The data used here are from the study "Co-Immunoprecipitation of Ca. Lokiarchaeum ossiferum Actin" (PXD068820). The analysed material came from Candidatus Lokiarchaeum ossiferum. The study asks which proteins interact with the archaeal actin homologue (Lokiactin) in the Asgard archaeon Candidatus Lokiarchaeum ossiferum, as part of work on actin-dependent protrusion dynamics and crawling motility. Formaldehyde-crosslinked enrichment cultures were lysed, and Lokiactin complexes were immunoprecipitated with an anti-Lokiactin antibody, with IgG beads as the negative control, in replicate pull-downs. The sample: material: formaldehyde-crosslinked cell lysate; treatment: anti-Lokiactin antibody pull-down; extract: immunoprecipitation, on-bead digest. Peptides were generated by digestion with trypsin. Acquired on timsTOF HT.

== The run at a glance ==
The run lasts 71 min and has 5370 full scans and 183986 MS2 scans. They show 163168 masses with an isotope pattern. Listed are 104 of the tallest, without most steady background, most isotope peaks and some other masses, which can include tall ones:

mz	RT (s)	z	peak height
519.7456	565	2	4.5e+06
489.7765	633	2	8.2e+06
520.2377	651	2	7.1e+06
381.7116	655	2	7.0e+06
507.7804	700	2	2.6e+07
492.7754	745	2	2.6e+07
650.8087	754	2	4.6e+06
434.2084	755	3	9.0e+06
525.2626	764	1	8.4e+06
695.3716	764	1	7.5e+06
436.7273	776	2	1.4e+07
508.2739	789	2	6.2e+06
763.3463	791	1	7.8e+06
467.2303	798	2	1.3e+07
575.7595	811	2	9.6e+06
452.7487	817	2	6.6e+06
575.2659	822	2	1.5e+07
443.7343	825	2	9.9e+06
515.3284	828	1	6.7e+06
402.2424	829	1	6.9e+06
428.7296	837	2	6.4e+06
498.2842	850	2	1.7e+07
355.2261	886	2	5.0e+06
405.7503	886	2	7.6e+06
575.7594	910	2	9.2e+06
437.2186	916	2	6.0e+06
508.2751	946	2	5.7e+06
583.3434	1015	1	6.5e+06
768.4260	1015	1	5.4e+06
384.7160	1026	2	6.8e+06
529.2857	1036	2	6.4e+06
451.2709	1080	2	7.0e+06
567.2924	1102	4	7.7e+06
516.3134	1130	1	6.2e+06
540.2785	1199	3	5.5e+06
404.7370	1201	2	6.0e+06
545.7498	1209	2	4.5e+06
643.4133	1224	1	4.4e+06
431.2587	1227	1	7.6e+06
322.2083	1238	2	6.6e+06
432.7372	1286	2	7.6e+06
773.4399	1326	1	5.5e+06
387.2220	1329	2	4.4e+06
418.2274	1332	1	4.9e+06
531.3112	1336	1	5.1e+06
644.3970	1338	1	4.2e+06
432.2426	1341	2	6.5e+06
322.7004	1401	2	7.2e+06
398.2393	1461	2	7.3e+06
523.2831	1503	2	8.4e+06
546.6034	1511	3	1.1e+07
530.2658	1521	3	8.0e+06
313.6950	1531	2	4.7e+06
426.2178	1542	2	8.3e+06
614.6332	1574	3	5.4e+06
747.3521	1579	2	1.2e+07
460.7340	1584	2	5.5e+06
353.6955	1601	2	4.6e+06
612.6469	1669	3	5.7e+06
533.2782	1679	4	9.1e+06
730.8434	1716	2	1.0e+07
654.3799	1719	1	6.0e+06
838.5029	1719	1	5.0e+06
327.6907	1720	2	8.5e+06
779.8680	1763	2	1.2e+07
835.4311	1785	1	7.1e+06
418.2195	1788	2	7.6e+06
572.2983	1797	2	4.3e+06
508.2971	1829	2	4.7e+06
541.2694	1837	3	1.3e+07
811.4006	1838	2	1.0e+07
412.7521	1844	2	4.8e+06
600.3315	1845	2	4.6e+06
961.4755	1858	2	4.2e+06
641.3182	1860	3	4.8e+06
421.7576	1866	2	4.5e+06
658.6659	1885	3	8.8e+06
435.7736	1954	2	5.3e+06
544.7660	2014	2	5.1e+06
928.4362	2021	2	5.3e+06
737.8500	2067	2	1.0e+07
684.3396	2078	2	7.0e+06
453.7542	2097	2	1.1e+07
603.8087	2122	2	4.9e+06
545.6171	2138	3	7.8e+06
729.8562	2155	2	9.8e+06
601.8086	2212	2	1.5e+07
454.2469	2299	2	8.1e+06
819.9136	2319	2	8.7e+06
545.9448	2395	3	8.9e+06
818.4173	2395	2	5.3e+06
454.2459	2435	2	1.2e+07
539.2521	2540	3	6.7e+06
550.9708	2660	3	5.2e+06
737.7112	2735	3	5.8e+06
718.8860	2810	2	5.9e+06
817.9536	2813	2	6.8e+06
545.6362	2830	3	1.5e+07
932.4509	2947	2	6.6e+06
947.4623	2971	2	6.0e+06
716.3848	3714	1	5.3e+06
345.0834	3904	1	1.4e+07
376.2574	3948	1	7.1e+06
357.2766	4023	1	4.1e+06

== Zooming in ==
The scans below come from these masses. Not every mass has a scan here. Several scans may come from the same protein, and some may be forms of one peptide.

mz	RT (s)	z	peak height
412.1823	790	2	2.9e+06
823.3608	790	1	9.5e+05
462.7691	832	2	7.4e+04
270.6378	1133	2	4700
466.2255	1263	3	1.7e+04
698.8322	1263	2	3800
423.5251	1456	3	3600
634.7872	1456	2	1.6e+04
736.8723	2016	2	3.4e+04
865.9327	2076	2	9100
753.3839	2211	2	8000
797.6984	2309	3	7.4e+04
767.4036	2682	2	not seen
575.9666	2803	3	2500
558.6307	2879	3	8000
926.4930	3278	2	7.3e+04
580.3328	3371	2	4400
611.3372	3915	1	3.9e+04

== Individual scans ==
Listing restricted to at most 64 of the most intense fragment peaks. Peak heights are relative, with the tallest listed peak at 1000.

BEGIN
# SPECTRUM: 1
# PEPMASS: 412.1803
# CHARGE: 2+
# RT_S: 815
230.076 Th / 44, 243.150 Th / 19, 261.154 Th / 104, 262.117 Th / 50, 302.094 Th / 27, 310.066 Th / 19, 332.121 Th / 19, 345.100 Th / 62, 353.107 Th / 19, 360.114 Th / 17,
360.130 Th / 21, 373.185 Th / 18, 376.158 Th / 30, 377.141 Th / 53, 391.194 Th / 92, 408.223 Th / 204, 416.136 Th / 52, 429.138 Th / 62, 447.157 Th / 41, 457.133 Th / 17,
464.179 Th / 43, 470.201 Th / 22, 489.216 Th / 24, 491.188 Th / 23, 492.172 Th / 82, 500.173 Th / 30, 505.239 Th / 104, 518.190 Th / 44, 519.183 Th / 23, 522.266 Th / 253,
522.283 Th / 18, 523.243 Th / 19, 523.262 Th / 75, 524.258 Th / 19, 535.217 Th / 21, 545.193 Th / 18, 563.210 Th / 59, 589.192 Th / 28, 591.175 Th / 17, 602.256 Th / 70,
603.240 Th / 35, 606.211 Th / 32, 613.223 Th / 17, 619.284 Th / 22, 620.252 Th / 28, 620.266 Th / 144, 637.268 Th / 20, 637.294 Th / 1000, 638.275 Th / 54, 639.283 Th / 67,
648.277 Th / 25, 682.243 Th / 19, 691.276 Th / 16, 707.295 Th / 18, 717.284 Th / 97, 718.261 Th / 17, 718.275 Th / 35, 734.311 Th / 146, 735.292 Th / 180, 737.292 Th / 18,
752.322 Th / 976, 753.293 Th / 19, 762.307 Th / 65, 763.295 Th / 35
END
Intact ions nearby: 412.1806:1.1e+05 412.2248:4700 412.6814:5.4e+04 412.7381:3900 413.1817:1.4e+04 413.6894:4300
Best hit: DGGDAFGGK (fairly confident)
Source protein: Enolase (eno, A0ABY6HQ76)
Interpreted peaks: 261.154 y3 +GGK, 408.223 y4 +F, 230.076 b3 +DGG, 345.100 b4 +D, 416.136 b5 +A, 563.210 b6 +F, 391.194 y4-NH3, 545.193 b6-H2O

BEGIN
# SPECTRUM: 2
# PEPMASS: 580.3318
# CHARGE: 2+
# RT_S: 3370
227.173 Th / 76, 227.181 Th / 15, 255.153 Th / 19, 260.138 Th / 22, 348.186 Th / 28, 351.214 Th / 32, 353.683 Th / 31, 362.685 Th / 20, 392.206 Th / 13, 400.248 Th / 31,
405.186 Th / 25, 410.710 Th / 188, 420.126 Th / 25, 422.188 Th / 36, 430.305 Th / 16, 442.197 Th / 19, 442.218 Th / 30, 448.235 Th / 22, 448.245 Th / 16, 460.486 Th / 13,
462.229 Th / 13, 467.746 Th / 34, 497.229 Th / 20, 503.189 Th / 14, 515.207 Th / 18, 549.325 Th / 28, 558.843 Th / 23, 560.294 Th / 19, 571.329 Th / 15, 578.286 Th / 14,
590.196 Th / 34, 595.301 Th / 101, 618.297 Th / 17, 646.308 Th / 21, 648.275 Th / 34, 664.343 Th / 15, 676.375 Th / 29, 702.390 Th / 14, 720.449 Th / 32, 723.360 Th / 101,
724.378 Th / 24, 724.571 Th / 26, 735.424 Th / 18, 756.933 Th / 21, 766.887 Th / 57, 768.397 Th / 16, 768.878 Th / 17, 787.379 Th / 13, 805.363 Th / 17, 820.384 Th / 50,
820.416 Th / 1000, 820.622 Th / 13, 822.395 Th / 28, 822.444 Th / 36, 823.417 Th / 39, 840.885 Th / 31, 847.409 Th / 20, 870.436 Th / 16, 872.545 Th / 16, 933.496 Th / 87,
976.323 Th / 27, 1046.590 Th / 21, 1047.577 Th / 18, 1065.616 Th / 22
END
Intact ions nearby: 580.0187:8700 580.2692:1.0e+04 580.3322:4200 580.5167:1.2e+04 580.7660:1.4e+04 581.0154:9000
Best hit: LLIPQFC[+57.0215]LR (fairly confident)
Source protein: Alanine--tRNA ligase (alaS, A0ABY6HW81)
Interpreted peaks: 448.235 y3 +C[+57.0215]LR, 595.301 y4 +F, 723.360 y5 +Q, 820.416 y6 +P, 410.710 y6++, 933.496 y7 +I, 1046.590 y8 +L, 227.173 b2 +LL, 571.329 p-H2O++

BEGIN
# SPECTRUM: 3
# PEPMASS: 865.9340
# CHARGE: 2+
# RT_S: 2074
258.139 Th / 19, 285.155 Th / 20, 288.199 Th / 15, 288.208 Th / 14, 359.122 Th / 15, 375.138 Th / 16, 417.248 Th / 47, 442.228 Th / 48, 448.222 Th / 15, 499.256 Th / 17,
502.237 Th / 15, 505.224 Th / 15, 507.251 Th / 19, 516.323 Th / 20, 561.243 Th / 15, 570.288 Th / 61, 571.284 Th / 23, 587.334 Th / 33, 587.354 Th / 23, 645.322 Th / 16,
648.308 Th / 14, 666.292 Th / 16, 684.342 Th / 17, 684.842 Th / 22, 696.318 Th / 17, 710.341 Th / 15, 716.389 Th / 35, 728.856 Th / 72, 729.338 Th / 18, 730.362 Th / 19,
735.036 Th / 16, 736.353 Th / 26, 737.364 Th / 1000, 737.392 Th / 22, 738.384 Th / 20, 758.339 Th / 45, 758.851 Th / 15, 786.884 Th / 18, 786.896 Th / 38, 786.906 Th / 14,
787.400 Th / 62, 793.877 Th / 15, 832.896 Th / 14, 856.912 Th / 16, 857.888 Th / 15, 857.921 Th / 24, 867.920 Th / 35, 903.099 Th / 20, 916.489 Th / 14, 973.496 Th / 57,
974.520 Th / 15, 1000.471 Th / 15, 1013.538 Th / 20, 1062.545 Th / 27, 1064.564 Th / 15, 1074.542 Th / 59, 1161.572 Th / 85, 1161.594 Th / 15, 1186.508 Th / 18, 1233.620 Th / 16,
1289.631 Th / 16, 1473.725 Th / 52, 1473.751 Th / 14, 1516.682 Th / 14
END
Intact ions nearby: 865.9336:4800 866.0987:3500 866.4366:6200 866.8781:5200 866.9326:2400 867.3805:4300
Best hit: SAVPSGASTGEAEAVELR (confident)
Source protein: Enolase (eno, A0ABY6HQ76)
Interpreted peaks: 288.199 y2 +LR, 417.248 y3 +E, 516.323 y4 +V, 587.354 y5 +A, 716.389 y6 +E, 916.489 y8 +EA, 973.496 y9 +G, 1074.542 y10 +T, 1161.572 y11 +S, 1289.631 y13 +GA, 645.322 y13++, 1473.725 y15 +PS, 737.364 y15++, 786.896 y16++ +V, 442.228 b5, 499.256 b6 +G, 570.288 b7 +A, 728.856 y15-NH3++, 856.912 p-H2O++, 787.400 y16++ isotope

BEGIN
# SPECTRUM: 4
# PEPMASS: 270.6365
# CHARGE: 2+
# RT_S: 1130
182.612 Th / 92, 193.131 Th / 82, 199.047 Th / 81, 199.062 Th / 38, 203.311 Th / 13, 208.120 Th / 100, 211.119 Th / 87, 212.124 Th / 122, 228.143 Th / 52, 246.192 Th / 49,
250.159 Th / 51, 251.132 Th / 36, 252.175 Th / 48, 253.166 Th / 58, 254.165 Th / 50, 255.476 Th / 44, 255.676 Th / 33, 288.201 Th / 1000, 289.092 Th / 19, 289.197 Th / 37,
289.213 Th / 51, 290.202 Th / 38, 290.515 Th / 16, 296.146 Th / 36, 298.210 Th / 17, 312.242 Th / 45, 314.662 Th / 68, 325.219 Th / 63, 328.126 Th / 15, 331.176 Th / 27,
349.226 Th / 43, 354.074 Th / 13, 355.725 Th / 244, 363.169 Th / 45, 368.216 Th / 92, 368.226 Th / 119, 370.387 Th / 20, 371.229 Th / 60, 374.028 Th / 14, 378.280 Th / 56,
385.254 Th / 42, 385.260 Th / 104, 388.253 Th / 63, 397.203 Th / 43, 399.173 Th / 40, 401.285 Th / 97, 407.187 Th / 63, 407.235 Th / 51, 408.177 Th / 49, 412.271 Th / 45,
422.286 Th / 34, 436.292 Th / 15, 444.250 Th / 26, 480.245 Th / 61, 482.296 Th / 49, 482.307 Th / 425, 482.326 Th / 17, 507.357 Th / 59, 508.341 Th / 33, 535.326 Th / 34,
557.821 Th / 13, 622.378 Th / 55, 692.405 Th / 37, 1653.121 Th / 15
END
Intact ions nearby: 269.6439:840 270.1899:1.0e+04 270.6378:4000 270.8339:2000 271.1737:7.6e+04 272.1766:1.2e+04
Best hit: no peptide assigned

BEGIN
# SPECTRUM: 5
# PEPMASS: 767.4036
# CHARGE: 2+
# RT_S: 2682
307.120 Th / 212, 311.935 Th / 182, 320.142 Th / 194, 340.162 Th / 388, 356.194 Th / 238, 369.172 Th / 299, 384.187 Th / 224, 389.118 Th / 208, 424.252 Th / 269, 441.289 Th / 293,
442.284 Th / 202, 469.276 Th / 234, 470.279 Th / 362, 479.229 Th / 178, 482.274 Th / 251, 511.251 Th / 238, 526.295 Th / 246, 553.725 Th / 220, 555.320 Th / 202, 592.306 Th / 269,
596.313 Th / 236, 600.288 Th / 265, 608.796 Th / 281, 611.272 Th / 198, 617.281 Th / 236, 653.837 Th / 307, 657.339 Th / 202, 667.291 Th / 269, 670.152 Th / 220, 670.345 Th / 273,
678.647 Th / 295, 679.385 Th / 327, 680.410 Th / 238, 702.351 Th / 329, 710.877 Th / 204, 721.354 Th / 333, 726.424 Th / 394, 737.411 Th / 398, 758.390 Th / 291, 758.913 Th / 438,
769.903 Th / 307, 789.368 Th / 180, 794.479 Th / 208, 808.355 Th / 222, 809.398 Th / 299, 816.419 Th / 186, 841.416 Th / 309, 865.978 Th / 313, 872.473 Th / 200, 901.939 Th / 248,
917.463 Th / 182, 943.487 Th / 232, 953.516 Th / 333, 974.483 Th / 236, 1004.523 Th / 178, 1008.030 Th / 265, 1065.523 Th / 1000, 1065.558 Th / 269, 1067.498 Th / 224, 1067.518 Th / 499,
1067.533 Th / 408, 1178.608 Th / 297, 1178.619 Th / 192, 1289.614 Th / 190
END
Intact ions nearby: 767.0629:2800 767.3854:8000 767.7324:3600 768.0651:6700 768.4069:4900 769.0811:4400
Best hit: INQIGSISESIAACK (confident)
Source protein: Enolase (eno, A0ABY6HQ76)
Interpreted peaks: 592.306 y6, 721.354 y7 +E, 1065.523 y11, 1178.608 y12 +I, 653.837 y13++ +Q, 356.194 b3 +INQ, 469.276 b4 +I, 526.295 b5 +G, 702.351 y14-NH3++, 758.390 p-H2O++

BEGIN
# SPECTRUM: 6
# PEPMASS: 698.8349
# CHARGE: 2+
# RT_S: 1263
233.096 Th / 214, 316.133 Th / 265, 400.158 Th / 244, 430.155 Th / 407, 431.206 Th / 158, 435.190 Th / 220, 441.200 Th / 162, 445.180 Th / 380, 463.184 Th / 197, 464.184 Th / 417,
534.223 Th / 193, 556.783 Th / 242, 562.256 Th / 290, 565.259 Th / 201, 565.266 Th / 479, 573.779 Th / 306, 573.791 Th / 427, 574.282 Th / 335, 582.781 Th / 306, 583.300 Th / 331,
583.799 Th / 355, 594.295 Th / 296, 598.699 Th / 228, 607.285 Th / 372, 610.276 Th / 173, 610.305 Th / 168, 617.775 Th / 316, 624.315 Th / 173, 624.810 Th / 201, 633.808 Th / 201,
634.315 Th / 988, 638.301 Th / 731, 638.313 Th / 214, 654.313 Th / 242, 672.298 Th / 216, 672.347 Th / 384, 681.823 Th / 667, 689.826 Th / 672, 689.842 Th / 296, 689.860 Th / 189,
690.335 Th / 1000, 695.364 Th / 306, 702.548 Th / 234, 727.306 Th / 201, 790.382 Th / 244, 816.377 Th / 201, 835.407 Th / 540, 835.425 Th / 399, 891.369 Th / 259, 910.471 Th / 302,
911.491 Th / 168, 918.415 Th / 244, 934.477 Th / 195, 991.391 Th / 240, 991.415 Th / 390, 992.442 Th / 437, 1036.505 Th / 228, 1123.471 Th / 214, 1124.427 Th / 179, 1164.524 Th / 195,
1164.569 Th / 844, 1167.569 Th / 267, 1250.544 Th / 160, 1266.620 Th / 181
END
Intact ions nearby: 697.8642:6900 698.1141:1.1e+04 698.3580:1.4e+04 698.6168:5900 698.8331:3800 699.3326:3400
Best hit: MTTEVYHEMKK (confident)
Source protein: Enolase (eno, A0ABY6HQ76)
Interpreted peaks: 672.347 y5, 835.407 y6 +Y, 934.477 y7 +V, 1164.569 y9 +TE, 582.781 y9++, 233.096 b2 +MT, 463.184 b4 +TE, 562.256 b5 +V, 991.415 b8 +YHE, 1250.544 b10 +MK, 573.779 y9-H2O++, 574.282 y9-NH3++, 316.133 b3-H2O, 445.180 b4-H2O, 435.190 a4, 689.826 p-H2O++

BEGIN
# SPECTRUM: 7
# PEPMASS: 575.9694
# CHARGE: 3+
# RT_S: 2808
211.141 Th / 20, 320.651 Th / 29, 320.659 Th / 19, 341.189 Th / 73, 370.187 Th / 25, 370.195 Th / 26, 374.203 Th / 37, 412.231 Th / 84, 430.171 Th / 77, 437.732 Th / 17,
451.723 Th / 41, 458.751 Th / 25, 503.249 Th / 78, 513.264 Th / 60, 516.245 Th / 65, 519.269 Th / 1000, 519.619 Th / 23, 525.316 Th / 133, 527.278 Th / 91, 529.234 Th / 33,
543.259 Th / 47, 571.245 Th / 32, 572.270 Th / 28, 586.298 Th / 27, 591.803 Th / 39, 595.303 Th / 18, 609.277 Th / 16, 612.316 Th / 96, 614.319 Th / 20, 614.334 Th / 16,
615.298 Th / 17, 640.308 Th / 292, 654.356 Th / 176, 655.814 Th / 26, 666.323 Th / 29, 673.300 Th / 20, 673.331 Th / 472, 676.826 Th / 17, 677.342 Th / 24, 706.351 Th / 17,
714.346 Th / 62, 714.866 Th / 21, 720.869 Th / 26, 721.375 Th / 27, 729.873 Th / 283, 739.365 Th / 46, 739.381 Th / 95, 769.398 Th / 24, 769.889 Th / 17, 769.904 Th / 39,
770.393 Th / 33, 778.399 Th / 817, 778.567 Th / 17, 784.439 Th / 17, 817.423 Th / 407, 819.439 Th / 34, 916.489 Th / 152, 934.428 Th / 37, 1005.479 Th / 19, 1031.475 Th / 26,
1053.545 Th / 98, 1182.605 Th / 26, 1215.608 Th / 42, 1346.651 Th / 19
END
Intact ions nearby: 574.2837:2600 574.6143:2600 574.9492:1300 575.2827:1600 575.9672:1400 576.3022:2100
Best hit: GIPLYEHVYELAHGK (confident)
Source protein: Enolase (eno, A0ABY6HQ76)
Interpreted peaks: 341.189 y3 +HGK, 412.231 y4 +A, 525.316 y5 +L, 654.356 y6 +E, 817.423 y7 +Y, 916.489 y8 +V, 458.751 y8++, 1053.545 y9 +H, 527.278 y9++, 1182.605 y10 +E, 591.803 y10++, 673.331 y11++ +Y, 729.873 y12++ +L, 778.399 y13++ +P, 519.269 y13+++, 720.869 y12-H2O++, 769.398 y13-H2O++, 769.889 y13-NH3++, 430.171 internal YEH, 503.249 internal PLYE, 543.259 internal LYEH, 640.308 internal PLYEH, 739.381 internal PLYEHV, 721.375 y12-H2O++ isotope, 769.904 y13-H2O++ isotope

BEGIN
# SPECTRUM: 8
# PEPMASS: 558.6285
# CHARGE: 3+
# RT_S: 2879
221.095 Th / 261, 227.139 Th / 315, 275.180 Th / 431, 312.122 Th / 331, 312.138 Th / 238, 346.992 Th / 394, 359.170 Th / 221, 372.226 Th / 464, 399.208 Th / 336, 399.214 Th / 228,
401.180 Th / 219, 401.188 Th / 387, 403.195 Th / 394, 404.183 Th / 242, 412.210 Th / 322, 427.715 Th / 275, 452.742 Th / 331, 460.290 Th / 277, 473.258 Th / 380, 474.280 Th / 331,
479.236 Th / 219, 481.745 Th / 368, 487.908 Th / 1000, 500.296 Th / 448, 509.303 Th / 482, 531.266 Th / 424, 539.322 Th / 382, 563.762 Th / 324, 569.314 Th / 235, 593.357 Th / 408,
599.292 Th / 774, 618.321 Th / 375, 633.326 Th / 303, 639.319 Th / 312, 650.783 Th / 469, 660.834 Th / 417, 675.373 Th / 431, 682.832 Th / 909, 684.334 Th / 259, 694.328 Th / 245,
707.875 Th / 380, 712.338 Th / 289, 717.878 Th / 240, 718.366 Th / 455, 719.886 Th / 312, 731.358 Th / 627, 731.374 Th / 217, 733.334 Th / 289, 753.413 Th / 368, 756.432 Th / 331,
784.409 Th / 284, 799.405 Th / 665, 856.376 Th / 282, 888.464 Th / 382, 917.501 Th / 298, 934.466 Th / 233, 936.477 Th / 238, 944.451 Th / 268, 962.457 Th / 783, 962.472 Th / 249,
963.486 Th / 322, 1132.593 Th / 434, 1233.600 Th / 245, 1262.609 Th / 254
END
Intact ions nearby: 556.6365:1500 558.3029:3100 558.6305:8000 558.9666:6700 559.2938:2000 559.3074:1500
Best hit: IVPMTAVYSIAEHSR (confident)
Source protein: Alanine--tRNA ligase (alaS, A0ABY6HW81)
Interpreted peaks: 399.208 y3 +HSR, 599.292 y5 +AE, 799.405 y7 +SI, 962.472 y8 +Y, 481.745 y8++, 531.266 y9++ +V, 1132.593 y10 +A, 1233.600 y11 +T, 682.832 y12++ +M, 731.358 y13++ +P, 487.908 y13+++, 944.451 y8-H2O

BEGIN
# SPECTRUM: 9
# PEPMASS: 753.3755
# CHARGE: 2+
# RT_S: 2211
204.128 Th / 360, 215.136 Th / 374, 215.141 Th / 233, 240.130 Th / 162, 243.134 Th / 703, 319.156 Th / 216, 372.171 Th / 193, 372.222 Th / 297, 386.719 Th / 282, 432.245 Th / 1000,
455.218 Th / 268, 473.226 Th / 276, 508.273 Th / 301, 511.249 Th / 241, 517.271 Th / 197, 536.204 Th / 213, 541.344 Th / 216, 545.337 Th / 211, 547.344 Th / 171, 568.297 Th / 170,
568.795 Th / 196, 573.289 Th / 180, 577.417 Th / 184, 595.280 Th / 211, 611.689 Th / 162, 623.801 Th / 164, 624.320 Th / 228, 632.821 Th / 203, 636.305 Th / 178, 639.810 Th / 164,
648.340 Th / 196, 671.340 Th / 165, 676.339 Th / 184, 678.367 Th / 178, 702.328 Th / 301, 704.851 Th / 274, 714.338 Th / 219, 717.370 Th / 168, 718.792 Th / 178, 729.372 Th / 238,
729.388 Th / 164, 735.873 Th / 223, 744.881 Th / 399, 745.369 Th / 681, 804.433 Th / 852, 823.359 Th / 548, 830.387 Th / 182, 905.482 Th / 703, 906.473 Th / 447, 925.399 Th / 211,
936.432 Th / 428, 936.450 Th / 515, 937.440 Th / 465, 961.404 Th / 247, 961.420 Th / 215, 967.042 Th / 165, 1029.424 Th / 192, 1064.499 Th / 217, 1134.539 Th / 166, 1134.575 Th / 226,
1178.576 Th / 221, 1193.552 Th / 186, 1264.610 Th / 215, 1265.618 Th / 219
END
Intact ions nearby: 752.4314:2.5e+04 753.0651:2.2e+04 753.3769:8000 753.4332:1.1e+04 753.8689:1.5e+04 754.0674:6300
Best hit: IEETQTQMILDGK (confident)
Source protein: protein-serine/threonine phosphatase (NEF87_002805, A0ABY6HSY2)
Interpreted peaks: 319.156 y3 +DGK, 432.245 y4 +L, 545.337 y5 +I, 804.433 y7 +QM, 905.482 y8 +T, 517.271 y9++ +Q, 1134.575 y10 +T, 243.134 b2 +IE, 372.171 b3 +E, 473.226 b4 +T, 702.328 b6 +QT, 830.387 b7 +Q, 961.420 b8 +M, 508.273 y9-H2O++, 623.801 y11-NH3++, 455.218 b4-H2O, 215.141 a2, 744.881 p-NH3++

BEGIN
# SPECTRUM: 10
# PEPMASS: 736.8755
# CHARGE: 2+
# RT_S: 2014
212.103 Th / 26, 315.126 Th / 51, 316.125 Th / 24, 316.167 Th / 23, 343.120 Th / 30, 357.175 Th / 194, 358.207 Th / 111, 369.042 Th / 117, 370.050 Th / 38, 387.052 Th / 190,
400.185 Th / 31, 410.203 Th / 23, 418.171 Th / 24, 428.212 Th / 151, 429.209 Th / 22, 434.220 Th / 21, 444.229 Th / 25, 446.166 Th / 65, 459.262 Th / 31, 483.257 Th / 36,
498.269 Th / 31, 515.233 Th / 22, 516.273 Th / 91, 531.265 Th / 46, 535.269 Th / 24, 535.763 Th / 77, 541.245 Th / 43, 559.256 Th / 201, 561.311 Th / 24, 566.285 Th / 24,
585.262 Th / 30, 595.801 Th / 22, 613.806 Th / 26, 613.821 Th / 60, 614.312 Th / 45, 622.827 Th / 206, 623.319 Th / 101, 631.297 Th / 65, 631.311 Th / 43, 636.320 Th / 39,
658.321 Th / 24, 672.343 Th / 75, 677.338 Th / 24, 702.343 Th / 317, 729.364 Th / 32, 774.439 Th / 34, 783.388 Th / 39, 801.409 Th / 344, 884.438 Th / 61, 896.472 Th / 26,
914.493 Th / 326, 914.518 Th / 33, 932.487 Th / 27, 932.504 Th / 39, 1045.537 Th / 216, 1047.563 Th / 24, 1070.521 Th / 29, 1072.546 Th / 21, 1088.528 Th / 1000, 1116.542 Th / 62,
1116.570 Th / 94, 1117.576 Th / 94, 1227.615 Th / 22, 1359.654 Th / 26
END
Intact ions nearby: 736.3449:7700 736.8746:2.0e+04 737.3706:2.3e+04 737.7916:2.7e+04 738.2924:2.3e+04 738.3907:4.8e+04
Best hit: IDQAMIVADGTPNK (confident)
Source protein: Enolase (eno, A0ABY6HQ76)
Interpreted peaks: 358.207 y3 +PNK, 459.262 y4 +T, 516.273 y5 +G, 631.311 y6 +D, 702.343 y7 +A, 801.409 y8 +V, 914.493 y9 +I, 1045.537 y10 +M, 1116.570 y11 +A, 622.827 y12++ +Q, 1359.654 y13 +D, 357.175 b3 +IDQ, 428.212 b4 +A, 559.256 b5 +M, 672.343 b6 +I, 498.269 y5-H2O, 783.388 y8-H2O, 896.472 y9-H2O, 1227.615 y12-NH3, 613.821 y12-H2O++, 614.312 y12-NH3++, 410.203 b4-H2O, 541.245 b5-H2O, 212.103 internal PN, 316.167 internal AMI, 444.229 internal QAMI, 446.166 internal DQAM, 1117.576 y11 isotope

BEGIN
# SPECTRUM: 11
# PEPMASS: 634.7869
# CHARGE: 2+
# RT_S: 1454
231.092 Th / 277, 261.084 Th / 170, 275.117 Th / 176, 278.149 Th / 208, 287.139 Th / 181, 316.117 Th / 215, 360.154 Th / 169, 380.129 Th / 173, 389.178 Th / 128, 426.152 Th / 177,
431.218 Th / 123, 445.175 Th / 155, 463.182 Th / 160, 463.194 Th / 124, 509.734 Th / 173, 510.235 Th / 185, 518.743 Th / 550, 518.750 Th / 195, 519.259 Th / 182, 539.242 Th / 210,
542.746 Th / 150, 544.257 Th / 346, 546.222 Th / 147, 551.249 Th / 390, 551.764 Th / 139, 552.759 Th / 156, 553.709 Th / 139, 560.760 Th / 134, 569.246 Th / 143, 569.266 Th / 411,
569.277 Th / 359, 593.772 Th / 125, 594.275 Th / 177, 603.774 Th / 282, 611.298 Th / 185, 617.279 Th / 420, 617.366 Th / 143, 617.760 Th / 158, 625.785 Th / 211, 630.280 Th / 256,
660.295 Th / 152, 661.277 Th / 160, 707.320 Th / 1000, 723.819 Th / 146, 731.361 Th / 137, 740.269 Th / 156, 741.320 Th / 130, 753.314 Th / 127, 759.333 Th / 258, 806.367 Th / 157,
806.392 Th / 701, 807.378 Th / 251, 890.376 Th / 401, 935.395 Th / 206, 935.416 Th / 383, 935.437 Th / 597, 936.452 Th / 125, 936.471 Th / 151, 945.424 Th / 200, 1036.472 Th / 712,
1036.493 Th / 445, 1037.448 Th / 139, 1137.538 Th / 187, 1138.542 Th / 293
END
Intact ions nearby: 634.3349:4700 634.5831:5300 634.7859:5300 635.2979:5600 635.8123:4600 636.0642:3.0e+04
Compared with scan 6, the neutral mass is about 128.10 Da lighter. Shared peaks include that scan's b4. Shifted by that mass, divided by the ion's charge: that scan's y5 to 544.257 (y4 here), y6 to 707.320 (y5 here), y7 to 806.392 (y6 here), y9 to 1036.472 (y8 here), y9++ to 518.743 (y8++ here).
Best hit: MTTEVYHEMK (confident)
Source protein: Enolase (eno, A0ABY6HQ76)
Interpreted peaks: 278.149 y2 +MK, 544.257 y4 +HE, 707.320 y5 +Y, 806.392 y6 +V, 935.437 y7 +E, 1036.472 y8 +T, 518.743 y8++, 1137.538 y9 +T, 569.266 y9++, 463.182 b4, 389.178 y3-H2O, 509.734 y8-H2O++, 510.235 y8-NH3++, 560.760 y9-NH3++, 445.175 b4-H2O, 625.785 p-H2O++

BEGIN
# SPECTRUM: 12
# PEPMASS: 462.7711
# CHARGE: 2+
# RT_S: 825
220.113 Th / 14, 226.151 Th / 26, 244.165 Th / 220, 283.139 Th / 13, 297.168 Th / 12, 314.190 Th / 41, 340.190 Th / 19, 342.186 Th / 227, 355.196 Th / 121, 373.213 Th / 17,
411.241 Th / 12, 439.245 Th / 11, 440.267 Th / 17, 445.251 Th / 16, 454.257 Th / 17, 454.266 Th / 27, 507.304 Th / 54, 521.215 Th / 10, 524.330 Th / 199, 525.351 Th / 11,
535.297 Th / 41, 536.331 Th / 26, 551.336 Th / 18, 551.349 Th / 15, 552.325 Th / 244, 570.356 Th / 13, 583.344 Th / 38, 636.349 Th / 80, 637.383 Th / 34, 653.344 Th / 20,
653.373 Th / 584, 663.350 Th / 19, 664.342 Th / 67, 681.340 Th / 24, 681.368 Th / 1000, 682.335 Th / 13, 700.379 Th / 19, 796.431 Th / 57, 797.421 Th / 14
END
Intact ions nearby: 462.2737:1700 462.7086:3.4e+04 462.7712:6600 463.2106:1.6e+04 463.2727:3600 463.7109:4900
Best hit: RGQPLEPK (fairly confident)
Interpreted peaks: 244.165 y2 +PK, 373.213 y3 +E, 583.344 y5 +PL, 342.186 b3 +RGQ, 439.245 b4 +P, 552.325 b5 +L, 681.368 b6 +E, 355.196 y3-H2O, 535.297 b5-NH3, 663.350 b6-H2O, 664.342 b6-NH3, 314.190 a3, 524.330 a5, 653.373 a6, 454.257 p-NH3++, 283.139 internal GQP

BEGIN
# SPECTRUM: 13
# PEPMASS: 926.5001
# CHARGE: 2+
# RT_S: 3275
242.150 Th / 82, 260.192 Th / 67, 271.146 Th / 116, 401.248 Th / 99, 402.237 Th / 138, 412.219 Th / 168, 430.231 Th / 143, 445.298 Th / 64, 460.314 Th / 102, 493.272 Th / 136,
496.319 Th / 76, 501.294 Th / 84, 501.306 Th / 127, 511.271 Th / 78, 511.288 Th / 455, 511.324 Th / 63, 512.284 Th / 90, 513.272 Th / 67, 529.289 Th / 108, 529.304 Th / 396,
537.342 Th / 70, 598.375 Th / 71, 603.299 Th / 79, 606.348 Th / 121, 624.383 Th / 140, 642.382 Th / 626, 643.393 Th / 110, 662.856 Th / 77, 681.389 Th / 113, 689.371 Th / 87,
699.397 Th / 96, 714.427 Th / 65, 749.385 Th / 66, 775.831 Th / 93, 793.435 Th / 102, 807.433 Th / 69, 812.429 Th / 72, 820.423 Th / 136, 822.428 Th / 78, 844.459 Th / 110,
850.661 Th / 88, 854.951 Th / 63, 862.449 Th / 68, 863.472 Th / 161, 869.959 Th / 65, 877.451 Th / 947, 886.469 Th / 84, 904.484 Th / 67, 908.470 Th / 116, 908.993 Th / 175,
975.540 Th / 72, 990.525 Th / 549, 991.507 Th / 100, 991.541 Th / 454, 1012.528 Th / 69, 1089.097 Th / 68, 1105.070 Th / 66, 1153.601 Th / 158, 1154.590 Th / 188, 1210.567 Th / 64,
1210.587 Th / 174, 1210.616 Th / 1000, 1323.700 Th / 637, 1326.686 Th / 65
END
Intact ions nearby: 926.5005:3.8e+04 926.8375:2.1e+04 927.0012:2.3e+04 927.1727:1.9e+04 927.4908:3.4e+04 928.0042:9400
Best hit: LQSTVIGYLGMDNTVIK (leaning)
Interpreted peaks: 260.192 y2 +IK, 460.314 y4 +TV, 689.371 y6 +DN, 820.423 y7 +M, 877.451 y8 +G, 990.525 y9 +L, 1153.601 y10 +Y, 1210.616 y11 +G, 1323.700 y12 +I, 869.959 y16++, 242.150 b2 +LQ, 430.231 b4 +ST, 529.304 b5 +V, 642.382 b6 +I, 699.397 b7 +G, 975.540 b9 +YL, 412.219 b4-H2O, 511.288 b5-H2O, 624.383 b6-H2O, 681.389 b7-H2O, 844.459 b8-H2O, 402.237 a4, 501.306 a5

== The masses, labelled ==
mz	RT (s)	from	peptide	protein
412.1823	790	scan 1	DGGDAFGGK	eno
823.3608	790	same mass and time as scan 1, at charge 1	DGGDAFGGK	eno
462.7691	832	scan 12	RGQPLEPK	-
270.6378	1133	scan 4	unlabelled	-
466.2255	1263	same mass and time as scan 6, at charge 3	MTTEVYHEMKK	eno
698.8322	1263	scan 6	MTTEVYHEMKK	eno
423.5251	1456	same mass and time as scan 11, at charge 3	MTTEVYHEMK	eno
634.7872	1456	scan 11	MTTEVYHEMK	eno
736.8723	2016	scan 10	IDQAMIVADGTPNK	eno
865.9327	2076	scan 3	SAVPSGASTGEAEAVELR	eno
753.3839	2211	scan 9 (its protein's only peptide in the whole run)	IEETQTQMILDGK	protein-serine/threonine phosphatase (A0ABY6HSY2) (rests on one peptide)
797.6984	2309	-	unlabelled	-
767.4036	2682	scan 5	INQIGSISESIAACK	eno
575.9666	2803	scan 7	GIPLYEHVYELAHGK	eno
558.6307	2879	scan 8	IVPMTAVYSIAEHSR	alaS
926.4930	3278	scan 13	LQSTVIGYLGMDNTVIK (uncertain)	-
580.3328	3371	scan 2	LLIPQFC[+57.0215]LR	alaS
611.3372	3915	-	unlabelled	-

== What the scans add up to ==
- Scans 1, 3, 5, 6, 7, 10 and 11: 7 peptides of Enolase (eno, A0ABY6HQ76). These scans cover residues 36-62, 90-103, 127-141, 187-197 and 346-360 of its 436 residues.
- Scans 2 and 8: 2 peptides of Alanine--tRNA ligase (alaS, A0ABY6HW81). These scans cover residues 142-150 and 338-352 of its 1001 residues.